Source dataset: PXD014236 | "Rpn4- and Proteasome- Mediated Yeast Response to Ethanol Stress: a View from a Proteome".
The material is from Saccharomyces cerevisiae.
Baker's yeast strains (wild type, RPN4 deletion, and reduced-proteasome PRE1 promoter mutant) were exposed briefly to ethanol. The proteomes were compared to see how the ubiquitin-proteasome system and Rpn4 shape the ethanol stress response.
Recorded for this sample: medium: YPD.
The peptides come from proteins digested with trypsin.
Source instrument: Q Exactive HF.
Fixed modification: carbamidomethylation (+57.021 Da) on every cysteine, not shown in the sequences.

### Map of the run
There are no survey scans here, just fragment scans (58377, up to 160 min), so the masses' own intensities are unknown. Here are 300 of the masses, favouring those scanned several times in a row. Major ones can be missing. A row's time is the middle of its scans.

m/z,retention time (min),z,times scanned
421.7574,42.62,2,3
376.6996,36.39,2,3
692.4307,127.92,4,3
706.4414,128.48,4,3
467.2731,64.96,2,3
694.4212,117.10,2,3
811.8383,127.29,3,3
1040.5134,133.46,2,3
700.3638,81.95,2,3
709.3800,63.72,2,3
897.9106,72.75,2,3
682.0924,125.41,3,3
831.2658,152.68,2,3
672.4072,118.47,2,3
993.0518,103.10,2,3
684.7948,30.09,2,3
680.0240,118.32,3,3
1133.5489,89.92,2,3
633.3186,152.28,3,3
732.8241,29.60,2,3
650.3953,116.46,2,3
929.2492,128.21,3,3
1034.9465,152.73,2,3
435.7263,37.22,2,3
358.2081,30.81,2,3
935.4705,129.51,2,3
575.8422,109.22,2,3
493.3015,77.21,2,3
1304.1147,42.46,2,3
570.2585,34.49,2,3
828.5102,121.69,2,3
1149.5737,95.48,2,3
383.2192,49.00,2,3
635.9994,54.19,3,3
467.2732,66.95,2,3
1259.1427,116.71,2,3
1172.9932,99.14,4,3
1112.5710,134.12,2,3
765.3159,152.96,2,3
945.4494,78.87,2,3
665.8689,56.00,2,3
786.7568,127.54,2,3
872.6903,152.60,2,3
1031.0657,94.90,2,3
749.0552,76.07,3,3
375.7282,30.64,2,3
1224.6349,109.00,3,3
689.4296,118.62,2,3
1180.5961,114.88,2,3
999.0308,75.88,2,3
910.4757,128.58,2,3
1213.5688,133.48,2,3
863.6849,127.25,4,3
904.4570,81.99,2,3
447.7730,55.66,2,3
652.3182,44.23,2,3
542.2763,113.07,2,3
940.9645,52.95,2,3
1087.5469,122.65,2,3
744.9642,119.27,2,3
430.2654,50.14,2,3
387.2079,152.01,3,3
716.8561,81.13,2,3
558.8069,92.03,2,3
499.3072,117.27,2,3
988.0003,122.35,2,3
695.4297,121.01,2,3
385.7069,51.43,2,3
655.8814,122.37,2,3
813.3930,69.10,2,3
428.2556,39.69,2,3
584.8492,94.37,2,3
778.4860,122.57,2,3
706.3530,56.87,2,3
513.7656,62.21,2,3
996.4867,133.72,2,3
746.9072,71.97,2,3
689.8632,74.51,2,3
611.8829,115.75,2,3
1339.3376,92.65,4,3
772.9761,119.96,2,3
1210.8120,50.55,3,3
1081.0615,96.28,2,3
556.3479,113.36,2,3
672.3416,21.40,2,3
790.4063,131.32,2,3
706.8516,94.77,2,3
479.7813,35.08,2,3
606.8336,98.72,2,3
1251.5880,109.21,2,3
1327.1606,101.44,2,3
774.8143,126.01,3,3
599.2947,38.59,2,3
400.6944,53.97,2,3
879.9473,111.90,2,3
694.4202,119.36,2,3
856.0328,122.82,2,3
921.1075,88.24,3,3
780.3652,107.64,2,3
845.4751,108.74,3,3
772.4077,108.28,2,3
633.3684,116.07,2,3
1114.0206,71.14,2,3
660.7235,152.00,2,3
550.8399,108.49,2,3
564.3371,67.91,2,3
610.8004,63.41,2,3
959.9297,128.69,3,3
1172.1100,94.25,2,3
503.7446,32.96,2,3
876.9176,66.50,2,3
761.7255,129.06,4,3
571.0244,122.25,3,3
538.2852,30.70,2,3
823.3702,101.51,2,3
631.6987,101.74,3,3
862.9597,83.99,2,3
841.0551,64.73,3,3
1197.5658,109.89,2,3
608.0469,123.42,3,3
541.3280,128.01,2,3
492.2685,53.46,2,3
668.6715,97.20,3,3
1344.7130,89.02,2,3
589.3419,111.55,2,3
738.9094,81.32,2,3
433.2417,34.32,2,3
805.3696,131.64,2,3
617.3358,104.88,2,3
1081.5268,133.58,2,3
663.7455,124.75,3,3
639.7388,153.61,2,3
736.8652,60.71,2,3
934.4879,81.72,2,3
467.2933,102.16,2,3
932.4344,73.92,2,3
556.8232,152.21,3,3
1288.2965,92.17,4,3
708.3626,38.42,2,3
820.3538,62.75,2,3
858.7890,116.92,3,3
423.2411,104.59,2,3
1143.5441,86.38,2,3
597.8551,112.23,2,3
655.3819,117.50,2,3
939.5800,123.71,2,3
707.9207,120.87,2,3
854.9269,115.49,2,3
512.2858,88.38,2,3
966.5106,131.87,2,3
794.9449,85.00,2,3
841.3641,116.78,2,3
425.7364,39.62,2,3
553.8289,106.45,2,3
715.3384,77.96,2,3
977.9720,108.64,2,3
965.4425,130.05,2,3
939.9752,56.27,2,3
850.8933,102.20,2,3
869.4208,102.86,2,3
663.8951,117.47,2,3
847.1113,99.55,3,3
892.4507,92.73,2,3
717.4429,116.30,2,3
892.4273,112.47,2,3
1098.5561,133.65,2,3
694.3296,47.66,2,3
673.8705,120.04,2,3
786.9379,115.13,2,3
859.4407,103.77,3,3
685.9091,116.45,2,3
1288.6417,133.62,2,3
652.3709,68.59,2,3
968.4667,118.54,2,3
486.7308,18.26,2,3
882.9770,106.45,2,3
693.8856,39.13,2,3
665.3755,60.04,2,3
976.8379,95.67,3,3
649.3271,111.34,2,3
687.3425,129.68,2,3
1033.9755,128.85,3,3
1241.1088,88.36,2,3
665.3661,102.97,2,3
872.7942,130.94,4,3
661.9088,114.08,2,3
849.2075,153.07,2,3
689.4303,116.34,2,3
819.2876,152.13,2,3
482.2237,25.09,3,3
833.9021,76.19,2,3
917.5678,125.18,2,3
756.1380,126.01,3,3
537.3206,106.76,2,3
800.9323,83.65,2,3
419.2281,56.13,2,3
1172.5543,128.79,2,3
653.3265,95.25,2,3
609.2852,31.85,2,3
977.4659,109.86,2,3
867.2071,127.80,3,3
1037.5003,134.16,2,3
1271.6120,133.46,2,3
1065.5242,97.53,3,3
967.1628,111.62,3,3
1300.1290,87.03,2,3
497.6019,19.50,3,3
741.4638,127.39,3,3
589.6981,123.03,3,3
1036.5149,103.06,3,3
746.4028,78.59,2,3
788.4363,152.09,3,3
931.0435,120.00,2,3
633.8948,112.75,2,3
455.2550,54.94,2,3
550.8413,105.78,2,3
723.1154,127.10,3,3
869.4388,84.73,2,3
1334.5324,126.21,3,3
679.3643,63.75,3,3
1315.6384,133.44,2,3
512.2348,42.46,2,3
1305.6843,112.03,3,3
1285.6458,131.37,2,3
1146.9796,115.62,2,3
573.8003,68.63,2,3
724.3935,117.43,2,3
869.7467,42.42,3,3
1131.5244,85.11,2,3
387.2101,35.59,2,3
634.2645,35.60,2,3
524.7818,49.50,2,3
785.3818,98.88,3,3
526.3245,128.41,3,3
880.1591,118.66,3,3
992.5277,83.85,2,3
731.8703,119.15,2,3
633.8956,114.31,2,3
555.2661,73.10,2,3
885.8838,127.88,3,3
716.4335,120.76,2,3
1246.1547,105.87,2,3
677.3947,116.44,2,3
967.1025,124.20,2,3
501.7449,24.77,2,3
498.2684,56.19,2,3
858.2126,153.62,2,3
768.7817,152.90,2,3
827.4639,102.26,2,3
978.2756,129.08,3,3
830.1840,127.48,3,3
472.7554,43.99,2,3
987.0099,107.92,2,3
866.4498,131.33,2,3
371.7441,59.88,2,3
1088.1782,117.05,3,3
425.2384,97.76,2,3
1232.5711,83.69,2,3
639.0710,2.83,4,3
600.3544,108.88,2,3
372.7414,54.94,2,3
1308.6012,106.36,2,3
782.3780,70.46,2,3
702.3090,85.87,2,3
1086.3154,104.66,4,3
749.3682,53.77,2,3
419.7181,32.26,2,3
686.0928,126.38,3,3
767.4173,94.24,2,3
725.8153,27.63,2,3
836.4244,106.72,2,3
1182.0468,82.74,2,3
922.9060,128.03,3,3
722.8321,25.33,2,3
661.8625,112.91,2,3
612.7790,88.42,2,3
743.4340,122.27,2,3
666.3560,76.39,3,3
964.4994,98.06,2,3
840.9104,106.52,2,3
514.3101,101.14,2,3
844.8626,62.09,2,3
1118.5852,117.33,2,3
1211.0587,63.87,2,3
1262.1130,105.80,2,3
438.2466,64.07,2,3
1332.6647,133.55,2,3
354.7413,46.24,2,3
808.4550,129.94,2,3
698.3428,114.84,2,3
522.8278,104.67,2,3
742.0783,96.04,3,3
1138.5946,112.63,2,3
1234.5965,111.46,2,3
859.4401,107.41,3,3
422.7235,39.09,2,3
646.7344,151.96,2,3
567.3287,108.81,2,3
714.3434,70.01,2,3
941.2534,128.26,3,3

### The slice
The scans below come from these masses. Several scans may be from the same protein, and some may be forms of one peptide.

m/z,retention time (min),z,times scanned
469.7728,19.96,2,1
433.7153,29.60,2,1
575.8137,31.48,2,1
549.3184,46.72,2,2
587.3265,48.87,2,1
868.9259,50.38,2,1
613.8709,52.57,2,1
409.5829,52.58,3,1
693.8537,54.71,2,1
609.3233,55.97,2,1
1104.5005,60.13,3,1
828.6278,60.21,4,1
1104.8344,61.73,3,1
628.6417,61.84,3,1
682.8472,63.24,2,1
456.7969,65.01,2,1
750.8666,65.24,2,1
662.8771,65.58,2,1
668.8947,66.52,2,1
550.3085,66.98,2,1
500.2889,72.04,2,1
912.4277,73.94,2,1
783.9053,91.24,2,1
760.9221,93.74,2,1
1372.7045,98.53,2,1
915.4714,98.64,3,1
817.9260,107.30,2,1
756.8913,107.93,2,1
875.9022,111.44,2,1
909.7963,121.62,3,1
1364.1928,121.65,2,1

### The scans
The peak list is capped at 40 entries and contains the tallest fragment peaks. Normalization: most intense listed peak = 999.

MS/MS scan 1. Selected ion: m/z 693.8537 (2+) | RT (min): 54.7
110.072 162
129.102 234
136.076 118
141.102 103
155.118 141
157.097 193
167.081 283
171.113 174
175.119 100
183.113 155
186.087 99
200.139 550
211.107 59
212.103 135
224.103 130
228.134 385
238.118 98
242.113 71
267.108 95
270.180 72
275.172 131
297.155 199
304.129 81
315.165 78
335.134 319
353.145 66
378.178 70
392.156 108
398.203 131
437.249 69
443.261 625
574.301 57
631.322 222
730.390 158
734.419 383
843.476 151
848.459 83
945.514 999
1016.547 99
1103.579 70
Possible identities:
1. EGPSAPNPSLYVR: almost certain, 99%
Protein: Coatomer subunit gamma (SEC21, P32074)
Peak labels: Y immonium at 136.076, y1 at 175.119, GPS-18 internal at 224.103, GPS internal at 242.113, b4-18 at 353.145, y3 at 437.249, y6 at 734.419, y7 at 848.459, y8 at 945.514, y9 at 1016.547, y10 at 1103.579

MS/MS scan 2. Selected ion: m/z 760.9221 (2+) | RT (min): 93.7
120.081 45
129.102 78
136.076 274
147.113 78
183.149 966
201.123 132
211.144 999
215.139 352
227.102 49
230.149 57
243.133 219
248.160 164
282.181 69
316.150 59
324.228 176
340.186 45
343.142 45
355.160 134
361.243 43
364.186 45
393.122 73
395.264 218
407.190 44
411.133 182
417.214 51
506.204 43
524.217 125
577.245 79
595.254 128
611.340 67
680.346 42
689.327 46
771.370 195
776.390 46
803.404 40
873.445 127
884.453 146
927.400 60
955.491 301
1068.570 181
Possible identities:
1. IEPLIAICSYITK: almost certain, 99%
Protein: Cysteine--tRNA ligase (YNL247W, P53852)
Peak labels: y1-18 at 129.102, Y immonium at 136.076, y1 at 147.113, a2 at 215.139, y2-18 at 230.149, b2 at 243.133, y2 at 248.160, PLI internal at 324.228, b3 at 340.186, y3 at 361.243, SYI internal at 364.186, CSY-18 internal at 393.122, PLIA internal at 395.264, CSY internal at 411.133, ICSY internal at 524.217, y5 at 611.340, y6 at 771.370, y7 at 884.453, y8 at 955.491, y9 at 1068.570

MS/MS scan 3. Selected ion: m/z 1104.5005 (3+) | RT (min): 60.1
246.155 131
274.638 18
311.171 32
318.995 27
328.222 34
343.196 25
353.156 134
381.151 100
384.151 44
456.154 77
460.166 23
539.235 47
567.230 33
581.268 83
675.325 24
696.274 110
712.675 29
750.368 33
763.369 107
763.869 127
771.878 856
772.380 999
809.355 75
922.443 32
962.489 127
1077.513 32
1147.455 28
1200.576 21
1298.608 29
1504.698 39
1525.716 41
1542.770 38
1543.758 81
Possible identities:
1. GEGHWEILGVM(+15.99)PCMDPPRDDTAQTINEAR: less likely, 35%
2. GEGHWEILGVMPCM(+15.99)DPPRDDTAQTINEAR: less likely, 25%
Protein: Plasma membrane ATPase 2 (PMA2, P19657), if the peptide is right
Peak labels, taking the likeliest candidate: y2 at 246.155, a4 at 353.156, b4 at 381.151, a5 at 539.235, b5 at 567.230, b6 at 696.274, b7 at 809.355, b8 at 922.443

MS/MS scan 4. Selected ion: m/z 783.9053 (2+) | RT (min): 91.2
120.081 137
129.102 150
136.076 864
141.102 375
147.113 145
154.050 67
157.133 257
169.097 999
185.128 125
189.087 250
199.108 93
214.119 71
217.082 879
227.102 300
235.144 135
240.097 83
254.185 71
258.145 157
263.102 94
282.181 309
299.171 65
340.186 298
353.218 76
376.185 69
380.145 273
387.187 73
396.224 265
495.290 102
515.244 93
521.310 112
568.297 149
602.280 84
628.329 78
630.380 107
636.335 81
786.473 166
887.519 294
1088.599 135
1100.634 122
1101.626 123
Possible identities:
1. SEYVPEIIDFVQK: almost certain, 99%
Protein: Cysteine--tRNA ligase (YNL247W, P53852)
Peak labels: F immonium at 120.081, y1-18 at 129.102, Y immonium at 136.076, y1 at 147.113, a2 at 189.087, b2 at 217.082, y2-17 at 258.145, PEI internal at 340.186, IDF internal at 376.185, b3 at 380.145, y4 at 521.310, PEIID internal at 568.297, y5 at 636.335, y9 at 1088.599

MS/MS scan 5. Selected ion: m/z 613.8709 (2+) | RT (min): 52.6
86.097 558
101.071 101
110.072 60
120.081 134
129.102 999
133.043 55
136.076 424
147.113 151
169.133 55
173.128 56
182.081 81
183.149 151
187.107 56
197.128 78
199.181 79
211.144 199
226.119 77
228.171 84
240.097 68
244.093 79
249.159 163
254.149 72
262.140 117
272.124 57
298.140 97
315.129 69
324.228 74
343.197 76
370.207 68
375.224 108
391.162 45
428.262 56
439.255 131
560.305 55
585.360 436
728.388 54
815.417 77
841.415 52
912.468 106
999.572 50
Possible identities:
1. VKDVTVPLLDK: almost certain, 99%
Protein: Cysteine--tRNA ligase (YNL247W, P53852)
Peak labels: L/I immonium at 86.097, y1-18 at 129.102, y1 at 147.113, b2-17 at 211.144, b2 at 228.171, y2 at 262.140, PLL internal at 324.228, b3 at 343.197, y3 at 375.224, PLLD internal at 439.255, y5 at 585.360, y9 at 999.572

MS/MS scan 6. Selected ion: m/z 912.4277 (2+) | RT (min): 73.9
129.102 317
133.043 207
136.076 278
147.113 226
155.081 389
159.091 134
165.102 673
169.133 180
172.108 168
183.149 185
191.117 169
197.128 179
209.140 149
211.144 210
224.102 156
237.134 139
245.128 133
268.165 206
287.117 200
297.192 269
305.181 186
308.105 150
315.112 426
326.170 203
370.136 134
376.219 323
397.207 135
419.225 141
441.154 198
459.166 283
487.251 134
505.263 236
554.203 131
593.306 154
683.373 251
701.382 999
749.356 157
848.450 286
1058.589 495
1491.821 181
Possible identities:
1. FCPGCGSPLFPVEAGTK: almost certain, 99%
Protein: NAD-capped RNA hydrolase NPY1 (NPY1, P53164)
Peak labels: y1-18 at 129.102, C(cam) immonium at 133.043, y1 at 147.113, y3 at 305.181, b2 at 308.105, CPG internal at 315.112, PVE internal at 326.170, y4 at 376.219, PVEA internal at 397.207, PGCGS internal at 459.166, y5-18 at 487.251, y5 at 505.263, y12-17^2 at 593.306, y7-18 at 683.373, y7 at 701.382, y8 at 848.450, y10 at 1058.589

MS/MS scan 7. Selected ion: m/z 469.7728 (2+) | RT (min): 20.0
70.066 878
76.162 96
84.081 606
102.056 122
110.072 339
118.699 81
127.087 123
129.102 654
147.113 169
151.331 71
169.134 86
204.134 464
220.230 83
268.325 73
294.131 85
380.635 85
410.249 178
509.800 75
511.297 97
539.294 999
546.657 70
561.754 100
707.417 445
Possible identities: none found

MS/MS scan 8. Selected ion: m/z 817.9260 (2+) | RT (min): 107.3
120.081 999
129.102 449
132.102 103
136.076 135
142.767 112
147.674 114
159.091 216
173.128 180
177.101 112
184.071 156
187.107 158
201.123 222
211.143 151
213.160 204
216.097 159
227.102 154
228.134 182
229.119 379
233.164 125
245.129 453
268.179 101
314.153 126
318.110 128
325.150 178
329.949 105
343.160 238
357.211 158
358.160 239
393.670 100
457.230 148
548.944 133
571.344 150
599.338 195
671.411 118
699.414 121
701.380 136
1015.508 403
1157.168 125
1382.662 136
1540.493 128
Possible identities:
1. KLDEIVMEGFLNNL: more likely than not, 80%
Protein: Coatomer subunit gamma (SEC21, P32074), if the peptide is right
Peak labels: F immonium at 120.081, y1 at 132.102, y2-18 at 228.134, y2-17 at 229.119, MEG internal at 318.110, y3-17 at 343.160, b3 at 357.211, LDE internal at 358.160, DEIV internal at 457.230, a5 at 571.344, b5 at 599.338, b9 at 1015.508

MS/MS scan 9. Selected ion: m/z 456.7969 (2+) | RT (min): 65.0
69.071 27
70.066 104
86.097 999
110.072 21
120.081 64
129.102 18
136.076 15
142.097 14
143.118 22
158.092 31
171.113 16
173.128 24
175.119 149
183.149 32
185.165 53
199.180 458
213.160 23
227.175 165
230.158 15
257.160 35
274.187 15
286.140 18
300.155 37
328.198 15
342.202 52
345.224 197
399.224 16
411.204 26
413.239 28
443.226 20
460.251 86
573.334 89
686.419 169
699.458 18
Possible identities:
1. IIIIDAVR: almost certain, 99%
Protein: Coatomer subunit gamma (SEC21, P32074)
Peak labels: L/I immonium at 86.097, AV-28 internal at 143.118, y1-17 at 158.092, AV internal at 171.113, y1 at 175.119, a2 at 199.180, b2 at 227.175, y2-17 at 257.160, y2 at 274.187, DAV internal at 286.140, IDA internal at 300.155, y3-17 at 328.198, IID internal at 342.202, y3 at 345.224, IDAV internal at 399.224, IIDA internal at 413.239, y4-17 at 443.226, y4 at 460.251, y5 at 573.334, y6 at 686.419

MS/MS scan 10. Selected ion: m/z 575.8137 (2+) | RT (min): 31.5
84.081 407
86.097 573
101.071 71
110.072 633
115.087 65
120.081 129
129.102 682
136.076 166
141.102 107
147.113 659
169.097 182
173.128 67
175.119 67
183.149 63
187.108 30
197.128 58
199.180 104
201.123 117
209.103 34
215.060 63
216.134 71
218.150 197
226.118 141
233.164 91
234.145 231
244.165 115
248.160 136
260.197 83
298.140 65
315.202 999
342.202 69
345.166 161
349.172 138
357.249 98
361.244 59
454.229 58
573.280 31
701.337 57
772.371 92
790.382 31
Possible identities:
1. HPQIDQALTK: highly likely, 90%
Protein: EKC/KEOPS complex subunit BUD32 (BUD32, P53323)
Peak labels: K-17 immonium at 84.081, L/I immonium at 86.097, Q immonium at 101.071, H immonium at 110.072, y1-18 at 129.102, y1 at 147.113, y2 at 248.160, b3-18 at 345.166, y3 at 361.244, PQID internal at 454.229, b5-18 at 573.280, b6-18 at 701.337, b7-18 at 772.371, b7 at 790.382

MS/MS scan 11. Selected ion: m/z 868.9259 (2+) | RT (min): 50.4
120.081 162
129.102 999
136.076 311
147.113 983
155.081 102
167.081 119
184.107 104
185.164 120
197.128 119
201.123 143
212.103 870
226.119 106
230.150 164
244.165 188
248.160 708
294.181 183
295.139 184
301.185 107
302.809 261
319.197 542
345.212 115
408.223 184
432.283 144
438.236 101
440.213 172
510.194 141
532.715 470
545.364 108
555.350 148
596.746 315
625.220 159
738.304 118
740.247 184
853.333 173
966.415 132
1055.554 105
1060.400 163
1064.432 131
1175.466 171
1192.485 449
Possible identities:
1. AGPNLDDHQEDLLATK: highly likely, 90%
Protein: Coatomer subunit gamma (SEC21, P32074)
Peak labels: y1-18 at 129.102, y1 at 147.113, b3 at 226.119, y2-18 at 230.150, y2 at 248.160, y3-18 at 301.185, y3 at 319.197, y4 at 432.283, PNLD internal at 440.213, DHQE internal at 510.194, y5 at 545.364, b11^2 at 596.746, b11-17 at 1175.466, b11 at 1192.485

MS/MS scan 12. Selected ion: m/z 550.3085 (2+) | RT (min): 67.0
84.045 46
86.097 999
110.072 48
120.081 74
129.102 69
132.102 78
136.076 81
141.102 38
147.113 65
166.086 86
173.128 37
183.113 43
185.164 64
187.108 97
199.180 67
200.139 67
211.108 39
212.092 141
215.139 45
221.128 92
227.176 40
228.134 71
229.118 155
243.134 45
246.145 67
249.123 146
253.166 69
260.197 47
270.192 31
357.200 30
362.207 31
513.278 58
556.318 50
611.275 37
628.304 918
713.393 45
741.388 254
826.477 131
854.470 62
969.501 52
Possible identities:
1. IRNEDLLNL: almost certain, 99%
Protein: Cysteine--tRNA ligase (YNL247W, P53852)
Peak labels: E-18 immonium at 84.045, L/I immonium at 86.097, y1 at 132.102, LL-28 internal at 199.180, LL internal at 227.176, y2-18 at 228.134, y2-17 at 229.118, y2 at 246.145, b2-17 at 253.166, b2 at 270.192, b4 at 513.278, b5-17 at 611.275, b5 at 628.304, a6 at 713.393, b6 at 741.388, a7 at 826.477, b7 at 854.470, y8-17 at 969.501

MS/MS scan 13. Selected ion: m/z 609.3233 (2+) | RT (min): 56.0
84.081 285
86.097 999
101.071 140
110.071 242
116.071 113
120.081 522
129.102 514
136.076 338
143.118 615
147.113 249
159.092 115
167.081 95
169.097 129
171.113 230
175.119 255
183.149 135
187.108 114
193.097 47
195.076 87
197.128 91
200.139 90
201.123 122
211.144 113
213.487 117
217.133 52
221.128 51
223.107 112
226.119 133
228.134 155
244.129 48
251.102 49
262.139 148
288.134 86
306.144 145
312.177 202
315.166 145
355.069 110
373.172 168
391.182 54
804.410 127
Possible identities:
1. GLGSVSNLVEDK: almost certain, 99%
Protein: EKC/KEOPS complex subunit BUD32 (BUD32, P53323)
Peak labels: K-17 immonium at 84.081, L/I immonium at 86.097, y1-18 at 129.102, a2 at 143.118, y1 at 147.113, SV-18 internal at 169.097, b2 at 171.113, SV internal at 187.108, a3 at 200.139, b3 at 228.134, y2-18 at 244.129, y2 at 262.139, b4 at 315.166, y3-18 at 373.172, y3 at 391.182, y7 at 804.410

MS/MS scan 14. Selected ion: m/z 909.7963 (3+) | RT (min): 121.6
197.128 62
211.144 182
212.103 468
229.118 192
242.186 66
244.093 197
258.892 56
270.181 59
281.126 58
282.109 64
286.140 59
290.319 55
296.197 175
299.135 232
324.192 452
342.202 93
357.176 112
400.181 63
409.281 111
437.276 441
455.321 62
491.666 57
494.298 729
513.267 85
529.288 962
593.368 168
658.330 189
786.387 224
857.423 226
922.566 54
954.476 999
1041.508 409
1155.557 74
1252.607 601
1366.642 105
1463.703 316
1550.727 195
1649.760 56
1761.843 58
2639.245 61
Possible identities:
1. (-17.03)-QIVLGVQDLLDSPNPNSPAQEPAWR: almost certain, 99%
Protein: SUMO-conjugating enzyme UBC9 (UBC9, P50623)
Peak labels: a2 at 197.128, PN internal at 212.103, DL internal at 229.118, QD internal at 244.093, VLG internal at 270.181, SPN-18 internal at 281.126, a3 at 296.197, SPN internal at 299.135, b3 at 324.192, DLL internal at 342.202, QDL internal at 357.176, GVQD internal at 400.181, a4 at 409.281, b4 at 437.276, b5 at 494.298, y4 at 529.288, b6 at 593.368, y5 at 658.330, y6 at 786.387, y7 at 857.423, y8 at 954.476, y9 at 1041.508, y10 at 1155.557, y11 at 1252.607, y12 at 1366.642, y13 at 1463.703, y14 at 1550.727, y16-17 at 1761.843

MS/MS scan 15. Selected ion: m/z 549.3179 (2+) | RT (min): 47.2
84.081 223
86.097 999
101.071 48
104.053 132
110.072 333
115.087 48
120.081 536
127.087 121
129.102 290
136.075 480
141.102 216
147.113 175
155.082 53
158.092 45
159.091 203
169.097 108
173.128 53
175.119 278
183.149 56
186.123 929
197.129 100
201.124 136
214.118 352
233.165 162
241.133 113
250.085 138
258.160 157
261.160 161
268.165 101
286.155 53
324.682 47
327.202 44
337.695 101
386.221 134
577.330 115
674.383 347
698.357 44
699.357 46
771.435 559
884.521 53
Possible identities:
1. NVLPPTVTTR: almost certain, 99%
Protein: Cysteine--tRNA ligase (YNL247W, P53852)
Peak labels: L/I immonium at 86.097, y1-17 at 158.092, TV-28 internal at 173.128, y1 at 175.119, a2 at 186.123, TV internal at 201.124, b2 at 214.118, b3 at 327.202, y6^2 at 337.695, y7^2 at 386.221, y5 at 577.330, y6 at 674.383, y7 at 771.435, y8 at 884.521

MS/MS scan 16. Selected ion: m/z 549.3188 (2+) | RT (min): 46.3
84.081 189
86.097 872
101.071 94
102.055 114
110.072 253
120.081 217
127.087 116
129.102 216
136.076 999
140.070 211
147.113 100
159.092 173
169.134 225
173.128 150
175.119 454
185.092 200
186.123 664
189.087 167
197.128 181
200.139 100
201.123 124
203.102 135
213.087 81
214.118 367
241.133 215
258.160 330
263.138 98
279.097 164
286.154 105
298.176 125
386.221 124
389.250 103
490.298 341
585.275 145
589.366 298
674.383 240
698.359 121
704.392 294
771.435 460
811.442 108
The same precursor as scan 15. Recurring here: scan 15's b2, y1, y6, y7 and y7^2.
Possible identities:
1. NVLPPTVTTR: more likely than not, 70%
Protein: Cysteine--tRNA ligase (YNL247W, P53852), if the peptide is right
Peak labels: L/I immonium at 86.097, y1 at 175.119, a2 at 186.123, b2 at 214.118, PTV internal at 298.176, y7^2 at 386.221, y6 at 674.383, b7-17 at 704.392, y7 at 771.435

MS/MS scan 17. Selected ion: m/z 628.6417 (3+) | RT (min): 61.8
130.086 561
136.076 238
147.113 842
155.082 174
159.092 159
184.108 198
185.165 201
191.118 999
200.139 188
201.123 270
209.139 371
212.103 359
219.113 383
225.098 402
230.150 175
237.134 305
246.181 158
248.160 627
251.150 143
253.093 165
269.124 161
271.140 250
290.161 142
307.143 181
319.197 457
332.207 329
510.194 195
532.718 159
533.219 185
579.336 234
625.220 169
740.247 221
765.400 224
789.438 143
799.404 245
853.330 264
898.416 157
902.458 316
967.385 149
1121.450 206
Against scan 11, this peptide measures about 147.07 Da heavier. Shared peaks include scan 11's y1, y2 and y3.
Possible identities:
1. FAGPNLDDHQEDLLATK: highly likely, 90%
Protein: Coatomer subunit gamma (SEC21, P32074)
Peak labels: y1-17 at 130.086, y1 at 147.113, a2 at 191.118, b2 at 219.113, y2-18 at 230.150, y2 at 248.160, GPN internal at 269.124, y3 at 319.197, DHQE internal at 510.194, y7 at 789.438

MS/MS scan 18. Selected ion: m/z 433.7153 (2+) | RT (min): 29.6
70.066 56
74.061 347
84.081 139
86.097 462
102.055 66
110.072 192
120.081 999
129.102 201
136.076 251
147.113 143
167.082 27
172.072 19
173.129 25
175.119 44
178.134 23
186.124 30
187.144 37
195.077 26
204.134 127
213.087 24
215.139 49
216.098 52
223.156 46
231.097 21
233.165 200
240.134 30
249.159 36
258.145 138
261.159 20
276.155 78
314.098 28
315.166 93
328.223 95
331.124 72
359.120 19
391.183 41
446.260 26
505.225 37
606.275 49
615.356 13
Possible identities:
1. FLTNDEK: highly likely, 85%
Protein: Cysteine--tRNA ligase (YNL247W, P53852)
Peak labels: T immonium at 74.061, K-17 immonium at 84.081, L/I immonium at 86.097, E immonium at 102.055, F immonium at 120.081, y1-18 at 129.102, y1 at 147.113, LT-28 internal at 187.144, LT internal at 215.139, TN internal at 216.098, a2 at 233.165, y2-18 at 258.145, b2 at 261.159, y2 at 276.155, TND internal at 331.124, NDE internal at 359.120, y3 at 391.183, y4 at 505.225, y5 at 606.275

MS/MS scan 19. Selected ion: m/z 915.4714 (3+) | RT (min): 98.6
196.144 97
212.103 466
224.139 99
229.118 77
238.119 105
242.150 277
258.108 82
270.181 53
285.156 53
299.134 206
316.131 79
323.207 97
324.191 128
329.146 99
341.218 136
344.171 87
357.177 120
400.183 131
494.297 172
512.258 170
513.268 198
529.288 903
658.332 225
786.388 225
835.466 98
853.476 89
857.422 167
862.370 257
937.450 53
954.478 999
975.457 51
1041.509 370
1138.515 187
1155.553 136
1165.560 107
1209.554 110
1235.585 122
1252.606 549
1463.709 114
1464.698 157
Against scan 14, the neutral mass is about 17.03 Da heavier. Recurring here: that scan's y5, y6, y7, y8, y9, y10, y11 and y13. Shifted by that mass: scan 14's b3 to 341.218.
Possible identities:
1. QIVLGVQDLLDSPNPNSPAQEPAWR: almost certain, 99%
Protein: SUMO-conjugating enzyme UBC9 (UBC9, P50623)
Peak labels: PN internal at 212.103, b2-18 at 224.139, DL internal at 229.118, b2 at 242.150, QE internal at 258.108, VLG internal at 270.181, GVQ internal at 285.156, SPN internal at 299.134, b3-18 at 323.207, b3-17 at 324.191, AQE internal at 329.146, b3 at 341.218, y2-17 at 344.171, QDL internal at 357.177, GVQD internal at 400.183, b5-17 at 494.297, y4-17 at 512.258, y4 at 529.288, y5 at 658.332, y6 at 786.388, b8-18 at 835.466, b8 at 853.476, y7 at 857.422, y8-17 at 937.450, y8 at 954.478, y9 at 1041.509, y10 at 1155.553, y11-17 at 1235.585, y11 at 1252.606, y13 at 1463.709

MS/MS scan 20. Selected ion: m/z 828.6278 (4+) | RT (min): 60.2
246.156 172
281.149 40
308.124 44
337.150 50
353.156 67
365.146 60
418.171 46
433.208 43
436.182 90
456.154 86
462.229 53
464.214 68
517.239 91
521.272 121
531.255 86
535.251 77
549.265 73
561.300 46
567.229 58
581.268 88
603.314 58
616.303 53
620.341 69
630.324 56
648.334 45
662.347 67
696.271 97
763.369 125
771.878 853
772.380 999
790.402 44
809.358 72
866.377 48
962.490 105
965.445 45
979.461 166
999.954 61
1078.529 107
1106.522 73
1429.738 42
Possible identities:
1. GEGHWEILGVM(+15.99)PCMDPPRDDTAQTINEAR: less likely, 30%
2. GEGHWEILGVMPCM(+15.99)DPPRDDTAQTINEAR: less likely, 30%
Protein: Plasma membrane ATPase 2 (PMA2, P19657), if the peptide is right
Peak labels, taking the likeliest candidate: y2 at 246.156, b5 at 567.229, b6 at 696.271, b7 at 809.358, b9 at 979.461, b10 at 1078.529

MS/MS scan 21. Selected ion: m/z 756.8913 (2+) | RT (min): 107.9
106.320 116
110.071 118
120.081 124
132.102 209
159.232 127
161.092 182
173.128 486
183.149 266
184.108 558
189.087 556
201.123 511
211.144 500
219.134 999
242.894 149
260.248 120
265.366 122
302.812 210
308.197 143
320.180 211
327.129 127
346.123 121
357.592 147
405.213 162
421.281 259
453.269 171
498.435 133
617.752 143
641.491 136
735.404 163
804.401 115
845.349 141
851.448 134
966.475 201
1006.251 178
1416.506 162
Possible identities: not identified

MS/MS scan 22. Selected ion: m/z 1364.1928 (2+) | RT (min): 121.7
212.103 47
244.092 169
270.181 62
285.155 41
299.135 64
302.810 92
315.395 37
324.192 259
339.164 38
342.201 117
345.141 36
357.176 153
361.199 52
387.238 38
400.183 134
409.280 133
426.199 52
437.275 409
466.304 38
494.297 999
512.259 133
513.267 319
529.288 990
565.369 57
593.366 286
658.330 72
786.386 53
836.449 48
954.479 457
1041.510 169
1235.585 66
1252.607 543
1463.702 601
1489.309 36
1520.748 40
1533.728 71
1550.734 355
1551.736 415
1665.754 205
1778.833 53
The same neutral mass as scan 14, in a different charge state and at about the same time. Recurring here: scan 14's y4, y5, y6, y8, y9, y11, y13 and y14.
Possible identities:
1. (-17.03)-QIVLGVQDLLDSPNPNSPAQEPAWR: almost certain, 99%
Protein: SUMO-conjugating enzyme UBC9 (UBC9, P50623)
Peak labels: PN internal at 212.103, QD internal at 244.092, VLG internal at 270.181, GVQ internal at 285.155, SPN internal at 299.135, b3 at 324.192, DLL internal at 342.201, QDL internal at 357.176, y2 at 361.199, GVQD internal at 400.183, a4 at 409.280, PAQE internal at 426.199, b4 at 437.275, a5 at 466.304, b5 at 494.297, y4-17 at 512.259, y4 at 529.288, a6 at 565.369, b6 at 593.366, y5 at 658.330, y6 at 786.386, b8 at 836.449, y8 at 954.479, y9 at 1041.510, y11-17 at 1235.585, y11 at 1252.607, y13 at 1463.702, y14 at 1550.734, y14 isotope at 1551.736, y15 at 1665.754, y16 at 1778.833

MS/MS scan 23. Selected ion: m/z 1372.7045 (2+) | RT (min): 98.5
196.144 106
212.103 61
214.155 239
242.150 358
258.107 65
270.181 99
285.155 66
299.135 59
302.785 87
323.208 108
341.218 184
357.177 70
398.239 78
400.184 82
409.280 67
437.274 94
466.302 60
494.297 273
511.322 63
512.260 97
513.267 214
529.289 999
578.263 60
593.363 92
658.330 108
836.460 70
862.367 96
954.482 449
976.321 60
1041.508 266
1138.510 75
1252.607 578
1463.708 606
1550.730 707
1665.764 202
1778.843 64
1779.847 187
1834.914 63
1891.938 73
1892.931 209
The same neutral mass as scan 19, in a different charge state and at about the same time. Recurring here: that scan's b2, b3, y4, y5, y8, y9, y11 and y13.
Possible identities:
1. QIVLGVQDLLDSPNPNSPAQEPAWR: almost certain, 99%
Protein: SUMO-conjugating enzyme UBC9 (UBC9, P50623)
Peak labels: PN internal at 212.103, a2 at 214.155, b2 at 242.150, QE internal at 258.107, VLG internal at 270.181, GVQ internal at 285.155, SPN internal at 299.135, b3-18 at 323.208, b3 at 341.218, QDL internal at 357.177, LGVQ internal at 398.239, GVQD internal at 400.184, b4-17 at 437.274, b5-17 at 494.297, b5 at 511.322, y4-17 at 512.260, y4 at 529.289, b6-17 at 593.363, y5 at 658.330, b8-17 at 836.460, y8 at 954.482, y9 at 1041.508, y11 at 1252.607, y13 at 1463.708, y14 at 1550.730, y15 at 1665.764, y16 at 1778.843, y17 at 1891.938

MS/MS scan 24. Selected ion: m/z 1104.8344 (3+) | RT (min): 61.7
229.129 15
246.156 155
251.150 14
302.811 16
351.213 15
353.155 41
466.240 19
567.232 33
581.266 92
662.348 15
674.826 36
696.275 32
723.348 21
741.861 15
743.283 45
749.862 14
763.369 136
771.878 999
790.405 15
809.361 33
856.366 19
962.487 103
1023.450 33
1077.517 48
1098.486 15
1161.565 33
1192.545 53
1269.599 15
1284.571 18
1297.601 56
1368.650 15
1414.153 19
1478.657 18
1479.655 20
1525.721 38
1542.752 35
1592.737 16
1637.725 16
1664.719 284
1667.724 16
Possible identities:
1. GEGHWEILGVMPCM(+15.99)DPPRDDTAQTINEAR selected as M+1: about even, 45%
2. GEGHWEILGVM(+15.99)PCMDPPRDDTAQTINEAR selected as M+1: less likely, 10%
Protein: Plasma membrane ATPase 2 (PMA2, P19657), if the peptide is right
Peak labels, taking the likeliest candidate: y2-17 at 229.129, y2 at 246.156, b5 at 567.232, b6 at 696.275, b7 at 809.361, parent-18^3 at 1098.486, y26-18^2 at 1525.721, b15-64 at 1664.719

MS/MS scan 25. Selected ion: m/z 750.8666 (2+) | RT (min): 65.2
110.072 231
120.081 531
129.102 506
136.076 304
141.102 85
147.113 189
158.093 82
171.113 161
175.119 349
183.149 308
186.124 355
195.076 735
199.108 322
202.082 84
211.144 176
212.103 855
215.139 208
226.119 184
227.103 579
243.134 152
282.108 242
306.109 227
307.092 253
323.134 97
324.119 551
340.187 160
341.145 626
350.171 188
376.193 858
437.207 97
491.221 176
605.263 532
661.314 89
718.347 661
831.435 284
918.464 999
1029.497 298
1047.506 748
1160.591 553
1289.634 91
Possible identities:
1. NPELESLINDSNR: almost certain, 99%
Protein: Coatomer subunit gamma (SEC21, P32074)
Peak labels: y1-17 at 158.093, y1 at 175.119, b2-17 at 195.076, PE-28 internal at 199.108, SN internal at 202.082, b2 at 212.103, EL-28 internal at 215.139, PE internal at 227.103, EL internal at 243.134, b3-18 at 323.134, b3-17 at 324.119, PEL internal at 340.187, b3 at 341.145, y3 at 376.193, b4-17 at 437.207, y4 at 491.221, y5 at 605.263, y6 at 718.347, y7 at 831.435, y8 at 918.464, y9-18 at 1029.497, y9 at 1047.506, y10 at 1160.591, y11 at 1289.634

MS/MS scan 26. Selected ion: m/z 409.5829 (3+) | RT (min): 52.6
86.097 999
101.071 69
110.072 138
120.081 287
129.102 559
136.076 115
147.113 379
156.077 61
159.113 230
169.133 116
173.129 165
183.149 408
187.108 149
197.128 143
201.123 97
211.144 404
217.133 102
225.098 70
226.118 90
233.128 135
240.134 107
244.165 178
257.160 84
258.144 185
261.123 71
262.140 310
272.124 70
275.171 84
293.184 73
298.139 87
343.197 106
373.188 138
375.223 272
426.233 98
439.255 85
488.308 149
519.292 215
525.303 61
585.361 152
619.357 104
The same neutral mass as scan 5, at another charge and at about the same time. The peaks in common include scan 5's b3, y1, y2, y3 and y5.
Possible identities:
1. VKDVTVPLLDK: almost certain, 99%
Protein: Cysteine--tRNA ligase (YNL247W, P53852)
Peak labels: L/I immonium at 86.097, y1-18 at 129.102, y1 at 147.113, b2-17 at 211.144, y2 at 262.140, y5^2 at 293.184, b3 at 343.197, y3 at 375.223, PLLD internal at 439.255, y4 at 488.308, b5-18 at 525.303, y5 at 585.361

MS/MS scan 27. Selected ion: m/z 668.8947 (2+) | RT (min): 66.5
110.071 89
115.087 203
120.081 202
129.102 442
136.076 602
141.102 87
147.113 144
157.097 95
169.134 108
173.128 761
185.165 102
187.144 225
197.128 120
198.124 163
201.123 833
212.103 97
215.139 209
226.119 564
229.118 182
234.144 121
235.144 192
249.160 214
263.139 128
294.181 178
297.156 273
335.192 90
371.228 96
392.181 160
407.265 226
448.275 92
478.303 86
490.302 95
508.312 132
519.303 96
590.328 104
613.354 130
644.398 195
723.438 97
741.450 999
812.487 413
Possible identities:
1. SLVPQAPPVLTSK: almost certain, 99%
Protein: Ribosomal RNA small subunit methyltransferase NEP1 (EMG1, Q06287)
Peak labels: y1-18 at 129.102, y1 at 147.113, VP-28 internal at 169.134, a2 at 173.128, LT-28 internal at 187.144, VP internal at 197.128, PQ-28 internal at 198.124, b2 at 201.123, LT internal at 215.139, PQ internal at 226.119, y2 at 234.144, PPV internal at 294.181, PQA internal at 297.156, y3 at 335.192, y7^2 at 371.228, PPVL internal at 407.265, y4 at 448.275, PPVLT internal at 508.312, y10^2 at 519.303, PQAPPV internal at 590.328, y6 at 644.398, y7-18 at 723.438, y7 at 741.450, y8 at 812.487

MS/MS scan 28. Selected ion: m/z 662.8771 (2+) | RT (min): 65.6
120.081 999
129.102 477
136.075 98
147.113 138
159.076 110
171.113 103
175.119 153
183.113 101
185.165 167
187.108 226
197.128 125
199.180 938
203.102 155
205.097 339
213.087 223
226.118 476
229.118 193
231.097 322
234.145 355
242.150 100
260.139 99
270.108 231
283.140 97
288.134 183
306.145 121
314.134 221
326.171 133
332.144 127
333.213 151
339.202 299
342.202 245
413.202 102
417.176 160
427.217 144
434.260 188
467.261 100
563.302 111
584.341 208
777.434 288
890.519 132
Possible identities:
1. EVIPSWPRRGK: about even, 50%
Protein: 25S rRNA (cytosine(2278)-C(5))-methyltransferase (RCM1, P53972), if the peptide is right
Peak labels: y1-18 at 129.102, y1 at 147.113, y2-17 at 187.108, b2 at 229.118, b3 at 342.202

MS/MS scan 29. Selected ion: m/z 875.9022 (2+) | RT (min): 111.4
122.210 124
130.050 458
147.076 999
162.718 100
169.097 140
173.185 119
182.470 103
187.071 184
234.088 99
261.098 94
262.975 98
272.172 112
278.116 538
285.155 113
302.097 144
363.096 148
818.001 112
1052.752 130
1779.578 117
Possible identities:
1. GEDSLLCSDLVNGLMQ: highly likely, 90%
Protein: Coatomer subunit gamma (SEC21, P32074)
Peak labels: y1-17 at 130.050, y1 at 147.076, b2 at 187.071, y2 at 278.116, NGL internal at 285.155, b3 at 302.097, CSD internal at 363.096

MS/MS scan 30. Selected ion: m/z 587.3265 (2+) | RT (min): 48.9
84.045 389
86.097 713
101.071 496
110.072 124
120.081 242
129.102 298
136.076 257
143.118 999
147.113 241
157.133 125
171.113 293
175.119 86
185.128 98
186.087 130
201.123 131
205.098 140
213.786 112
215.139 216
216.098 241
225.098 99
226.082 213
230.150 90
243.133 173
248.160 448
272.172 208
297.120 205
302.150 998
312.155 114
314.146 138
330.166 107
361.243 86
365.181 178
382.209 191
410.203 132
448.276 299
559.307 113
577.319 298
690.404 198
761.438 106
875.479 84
Possible identities:
1. AVQNAIESITK: almost certain, 99%
Protein: Cysteine--tRNA ligase (YNL247W, P53852)
Peak labels: E-18 immonium at 84.045, L/I immonium at 86.097, Q immonium at 101.071, y1-18 at 129.102, a2 at 143.118, y1 at 147.113, AI-28 internal at 157.133, b2 at 171.113, AI internal at 185.128, NA internal at 186.087, SI internal at 201.123, IT internal at 215.139, y2-18 at 230.150, IE internal at 243.133, y2 at 248.160, IES-18 internal at 312.155, QNA internal at 314.146, IES internal at 330.166, y3 at 361.243, y4 at 448.276, y5-18 at 559.307, y5 at 577.319, y6 at 690.404, y7 at 761.438, y8 at 875.479

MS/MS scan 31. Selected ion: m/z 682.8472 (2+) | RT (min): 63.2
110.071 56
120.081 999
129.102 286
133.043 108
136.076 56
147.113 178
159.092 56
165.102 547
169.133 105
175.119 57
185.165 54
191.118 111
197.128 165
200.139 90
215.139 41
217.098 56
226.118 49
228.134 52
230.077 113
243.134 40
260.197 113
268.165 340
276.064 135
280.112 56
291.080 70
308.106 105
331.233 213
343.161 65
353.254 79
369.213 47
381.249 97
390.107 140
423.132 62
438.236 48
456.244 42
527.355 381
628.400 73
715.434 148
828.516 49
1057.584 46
Possible identities:
1. FCDNLSTPVALK: almost certain, 99%
Protein: Cysteine--tRNA ligase (YNL247W, P53852)
Peak labels: F immonium at 120.081, y1-18 at 129.102, C(cam) immonium at 133.043, y1 at 147.113, PV-28 internal at 169.133, PV internal at 197.128, NL-28 internal at 200.139, NL internal at 228.134, DN internal at 230.077, y2 at 260.197, PVA internal at 268.165, CD internal at 276.064, a2 at 280.112, b2 at 308.106, y3 at 331.233, DNL internal at 343.161, TPVA internal at 369.213, PVAL internal at 381.249, CDN internal at 390.107, b3 at 423.132, y5 at 527.355, y6 at 628.400, y7 at 715.434, y8 at 828.516, y10 at 1057.584

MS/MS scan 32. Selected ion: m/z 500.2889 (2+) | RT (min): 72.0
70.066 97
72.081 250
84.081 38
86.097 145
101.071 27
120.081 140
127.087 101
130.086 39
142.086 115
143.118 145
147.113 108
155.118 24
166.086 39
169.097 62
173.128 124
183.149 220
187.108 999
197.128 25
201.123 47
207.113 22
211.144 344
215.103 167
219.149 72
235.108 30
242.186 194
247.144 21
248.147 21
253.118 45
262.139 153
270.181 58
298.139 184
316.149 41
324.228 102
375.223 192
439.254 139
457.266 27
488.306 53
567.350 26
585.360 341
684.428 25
Against scan 26, this peptide measures about 227.16 Da lighter. Shared peaks include scan 26's y1, y2, y3, y4 and y5.
Possible identities:
1. DVTVPLLDK: almost certain, 99%
Protein: Cysteine--tRNA ligase (YNL247W, P53852)
Peak labels: P immonium at 70.066, V immonium at 72.081, K-17 immonium at 84.081, L/I immonium at 86.097, y1-17 at 130.086, y1 at 147.113, VT-28 internal at 173.128, PL-28 internal at 183.149, a2 at 187.108, VP internal at 197.128, VT internal at 201.123, PL internal at 211.144, b2 at 215.103, y2 at 262.139, b3-18 at 298.139, b3 at 316.149, PLL internal at 324.228, y3 at 375.223, PLLD internal at 439.254, y4 at 488.306, y5-18 at 567.350, y5 at 585.360, y6 at 684.428

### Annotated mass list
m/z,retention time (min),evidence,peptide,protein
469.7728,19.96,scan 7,unknown,-
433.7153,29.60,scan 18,FLTNDEK,YNL247W
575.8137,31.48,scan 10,HPQIDQALTK,BUD32
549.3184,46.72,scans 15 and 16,NVLPPTVTTR,YNL247W
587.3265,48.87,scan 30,AVQNAIESITK,YNL247W
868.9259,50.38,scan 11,AGPNLDDHQEDLLATK,SEC21
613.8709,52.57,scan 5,VKDVTVPLLDK,YNL247W
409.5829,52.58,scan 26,VKDVTVPLLDK,YNL247W
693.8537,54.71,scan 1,EGPSAPNPSLYVR,SEC21
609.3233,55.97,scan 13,GLGSVSNLVEDK,BUD32
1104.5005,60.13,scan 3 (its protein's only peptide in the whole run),GEGHWEILGVM(+15.99)PCMDPPRDDTAQTINEAR (only a guess),"PMA2, if the peptide is right (rests on one peptide)"
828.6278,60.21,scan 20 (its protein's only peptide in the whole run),GEGHWEILGVM(+15.99)PCMDPPRDDTAQTINEAR (only a guess),"PMA2, if the peptide is right (rests on one peptide)"
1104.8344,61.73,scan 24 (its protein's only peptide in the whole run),GEGHWEILGVMPCM(+15.99)DPPRDDTAQTINEAR selected as M+1 (only a guess),"PMA2, if the peptide is right (rests on one peptide)"
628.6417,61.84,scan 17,FAGPNLDDHQEDLLATK,SEC21
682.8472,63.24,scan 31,FCDNLSTPVALK,YNL247W
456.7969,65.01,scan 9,IIIIDAVR,SEC21
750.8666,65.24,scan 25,NPELESLINDSNR,SEC21
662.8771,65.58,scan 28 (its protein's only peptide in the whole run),EVIPSWPRRGK (only a guess),"RCM1, if the peptide is right (rests on one peptide)"
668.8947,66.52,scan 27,SLVPQAPPVLTSK,EMG1
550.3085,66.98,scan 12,IRNEDLLNL,YNL247W
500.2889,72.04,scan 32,DVTVPLLDK,YNL247W
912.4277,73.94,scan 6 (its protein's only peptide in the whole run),FCPGCGSPLFPVEAGTK,NPY1 (rests on one peptide)
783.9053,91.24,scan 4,SEYVPEIIDFVQK,YNL247W
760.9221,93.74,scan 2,IEPLIAICSYITK,YNL247W
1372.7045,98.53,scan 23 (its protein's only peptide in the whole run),QIVLGVQDLLDSPNPNSPAQEPAWR,UBC9 (rests on one peptide)
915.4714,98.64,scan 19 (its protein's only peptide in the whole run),QIVLGVQDLLDSPNPNSPAQEPAWR,UBC9 (rests on one peptide)
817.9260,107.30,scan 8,KLDEIVMEGFLNNL (uncertain),"SEC21, if the peptide is right"
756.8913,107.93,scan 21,unknown,-
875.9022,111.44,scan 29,GEDSLLCSDLVNGLMQ,SEC21
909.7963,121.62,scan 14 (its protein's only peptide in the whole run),(-17.03)-QIVLGVQDLLDSPNPNSPAQEPAWR,UBC9 (rests on one peptide)
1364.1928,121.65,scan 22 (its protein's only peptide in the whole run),(-17.03)-QIVLGVQDLLDSPNPNSPAQEPAWR,UBC9 (rests on one peptide)

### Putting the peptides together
- Scans 1, 9, 11, 17, 25 and 29: 6 peptides of Coatomer subunit gamma (SEC21, P32074). These scans cover residues 344-356, 395-402, 481-493, 654-670 and 920-935 of its 935 residues. Scan 8 may belong here too.
- Scans 2, 4, 5, 12, 15, 18, 26, 30, 31 and 32: 9 peptides of Cysteine--tRNA ligase (YNL247W, P53852). These scans cover residues 189-199, 212-222, 253-262, 264-276, 526-537, 559-571, 639-647 and 663-669 of its 767 residues. Scan 16 may belong here too.
- Scans 10 and 13: 2 peptides of EKC/KEOPS complex subunit BUD32 (BUD32, P53323). These scans cover residues 61-70 and 184-195 of its 261 residues.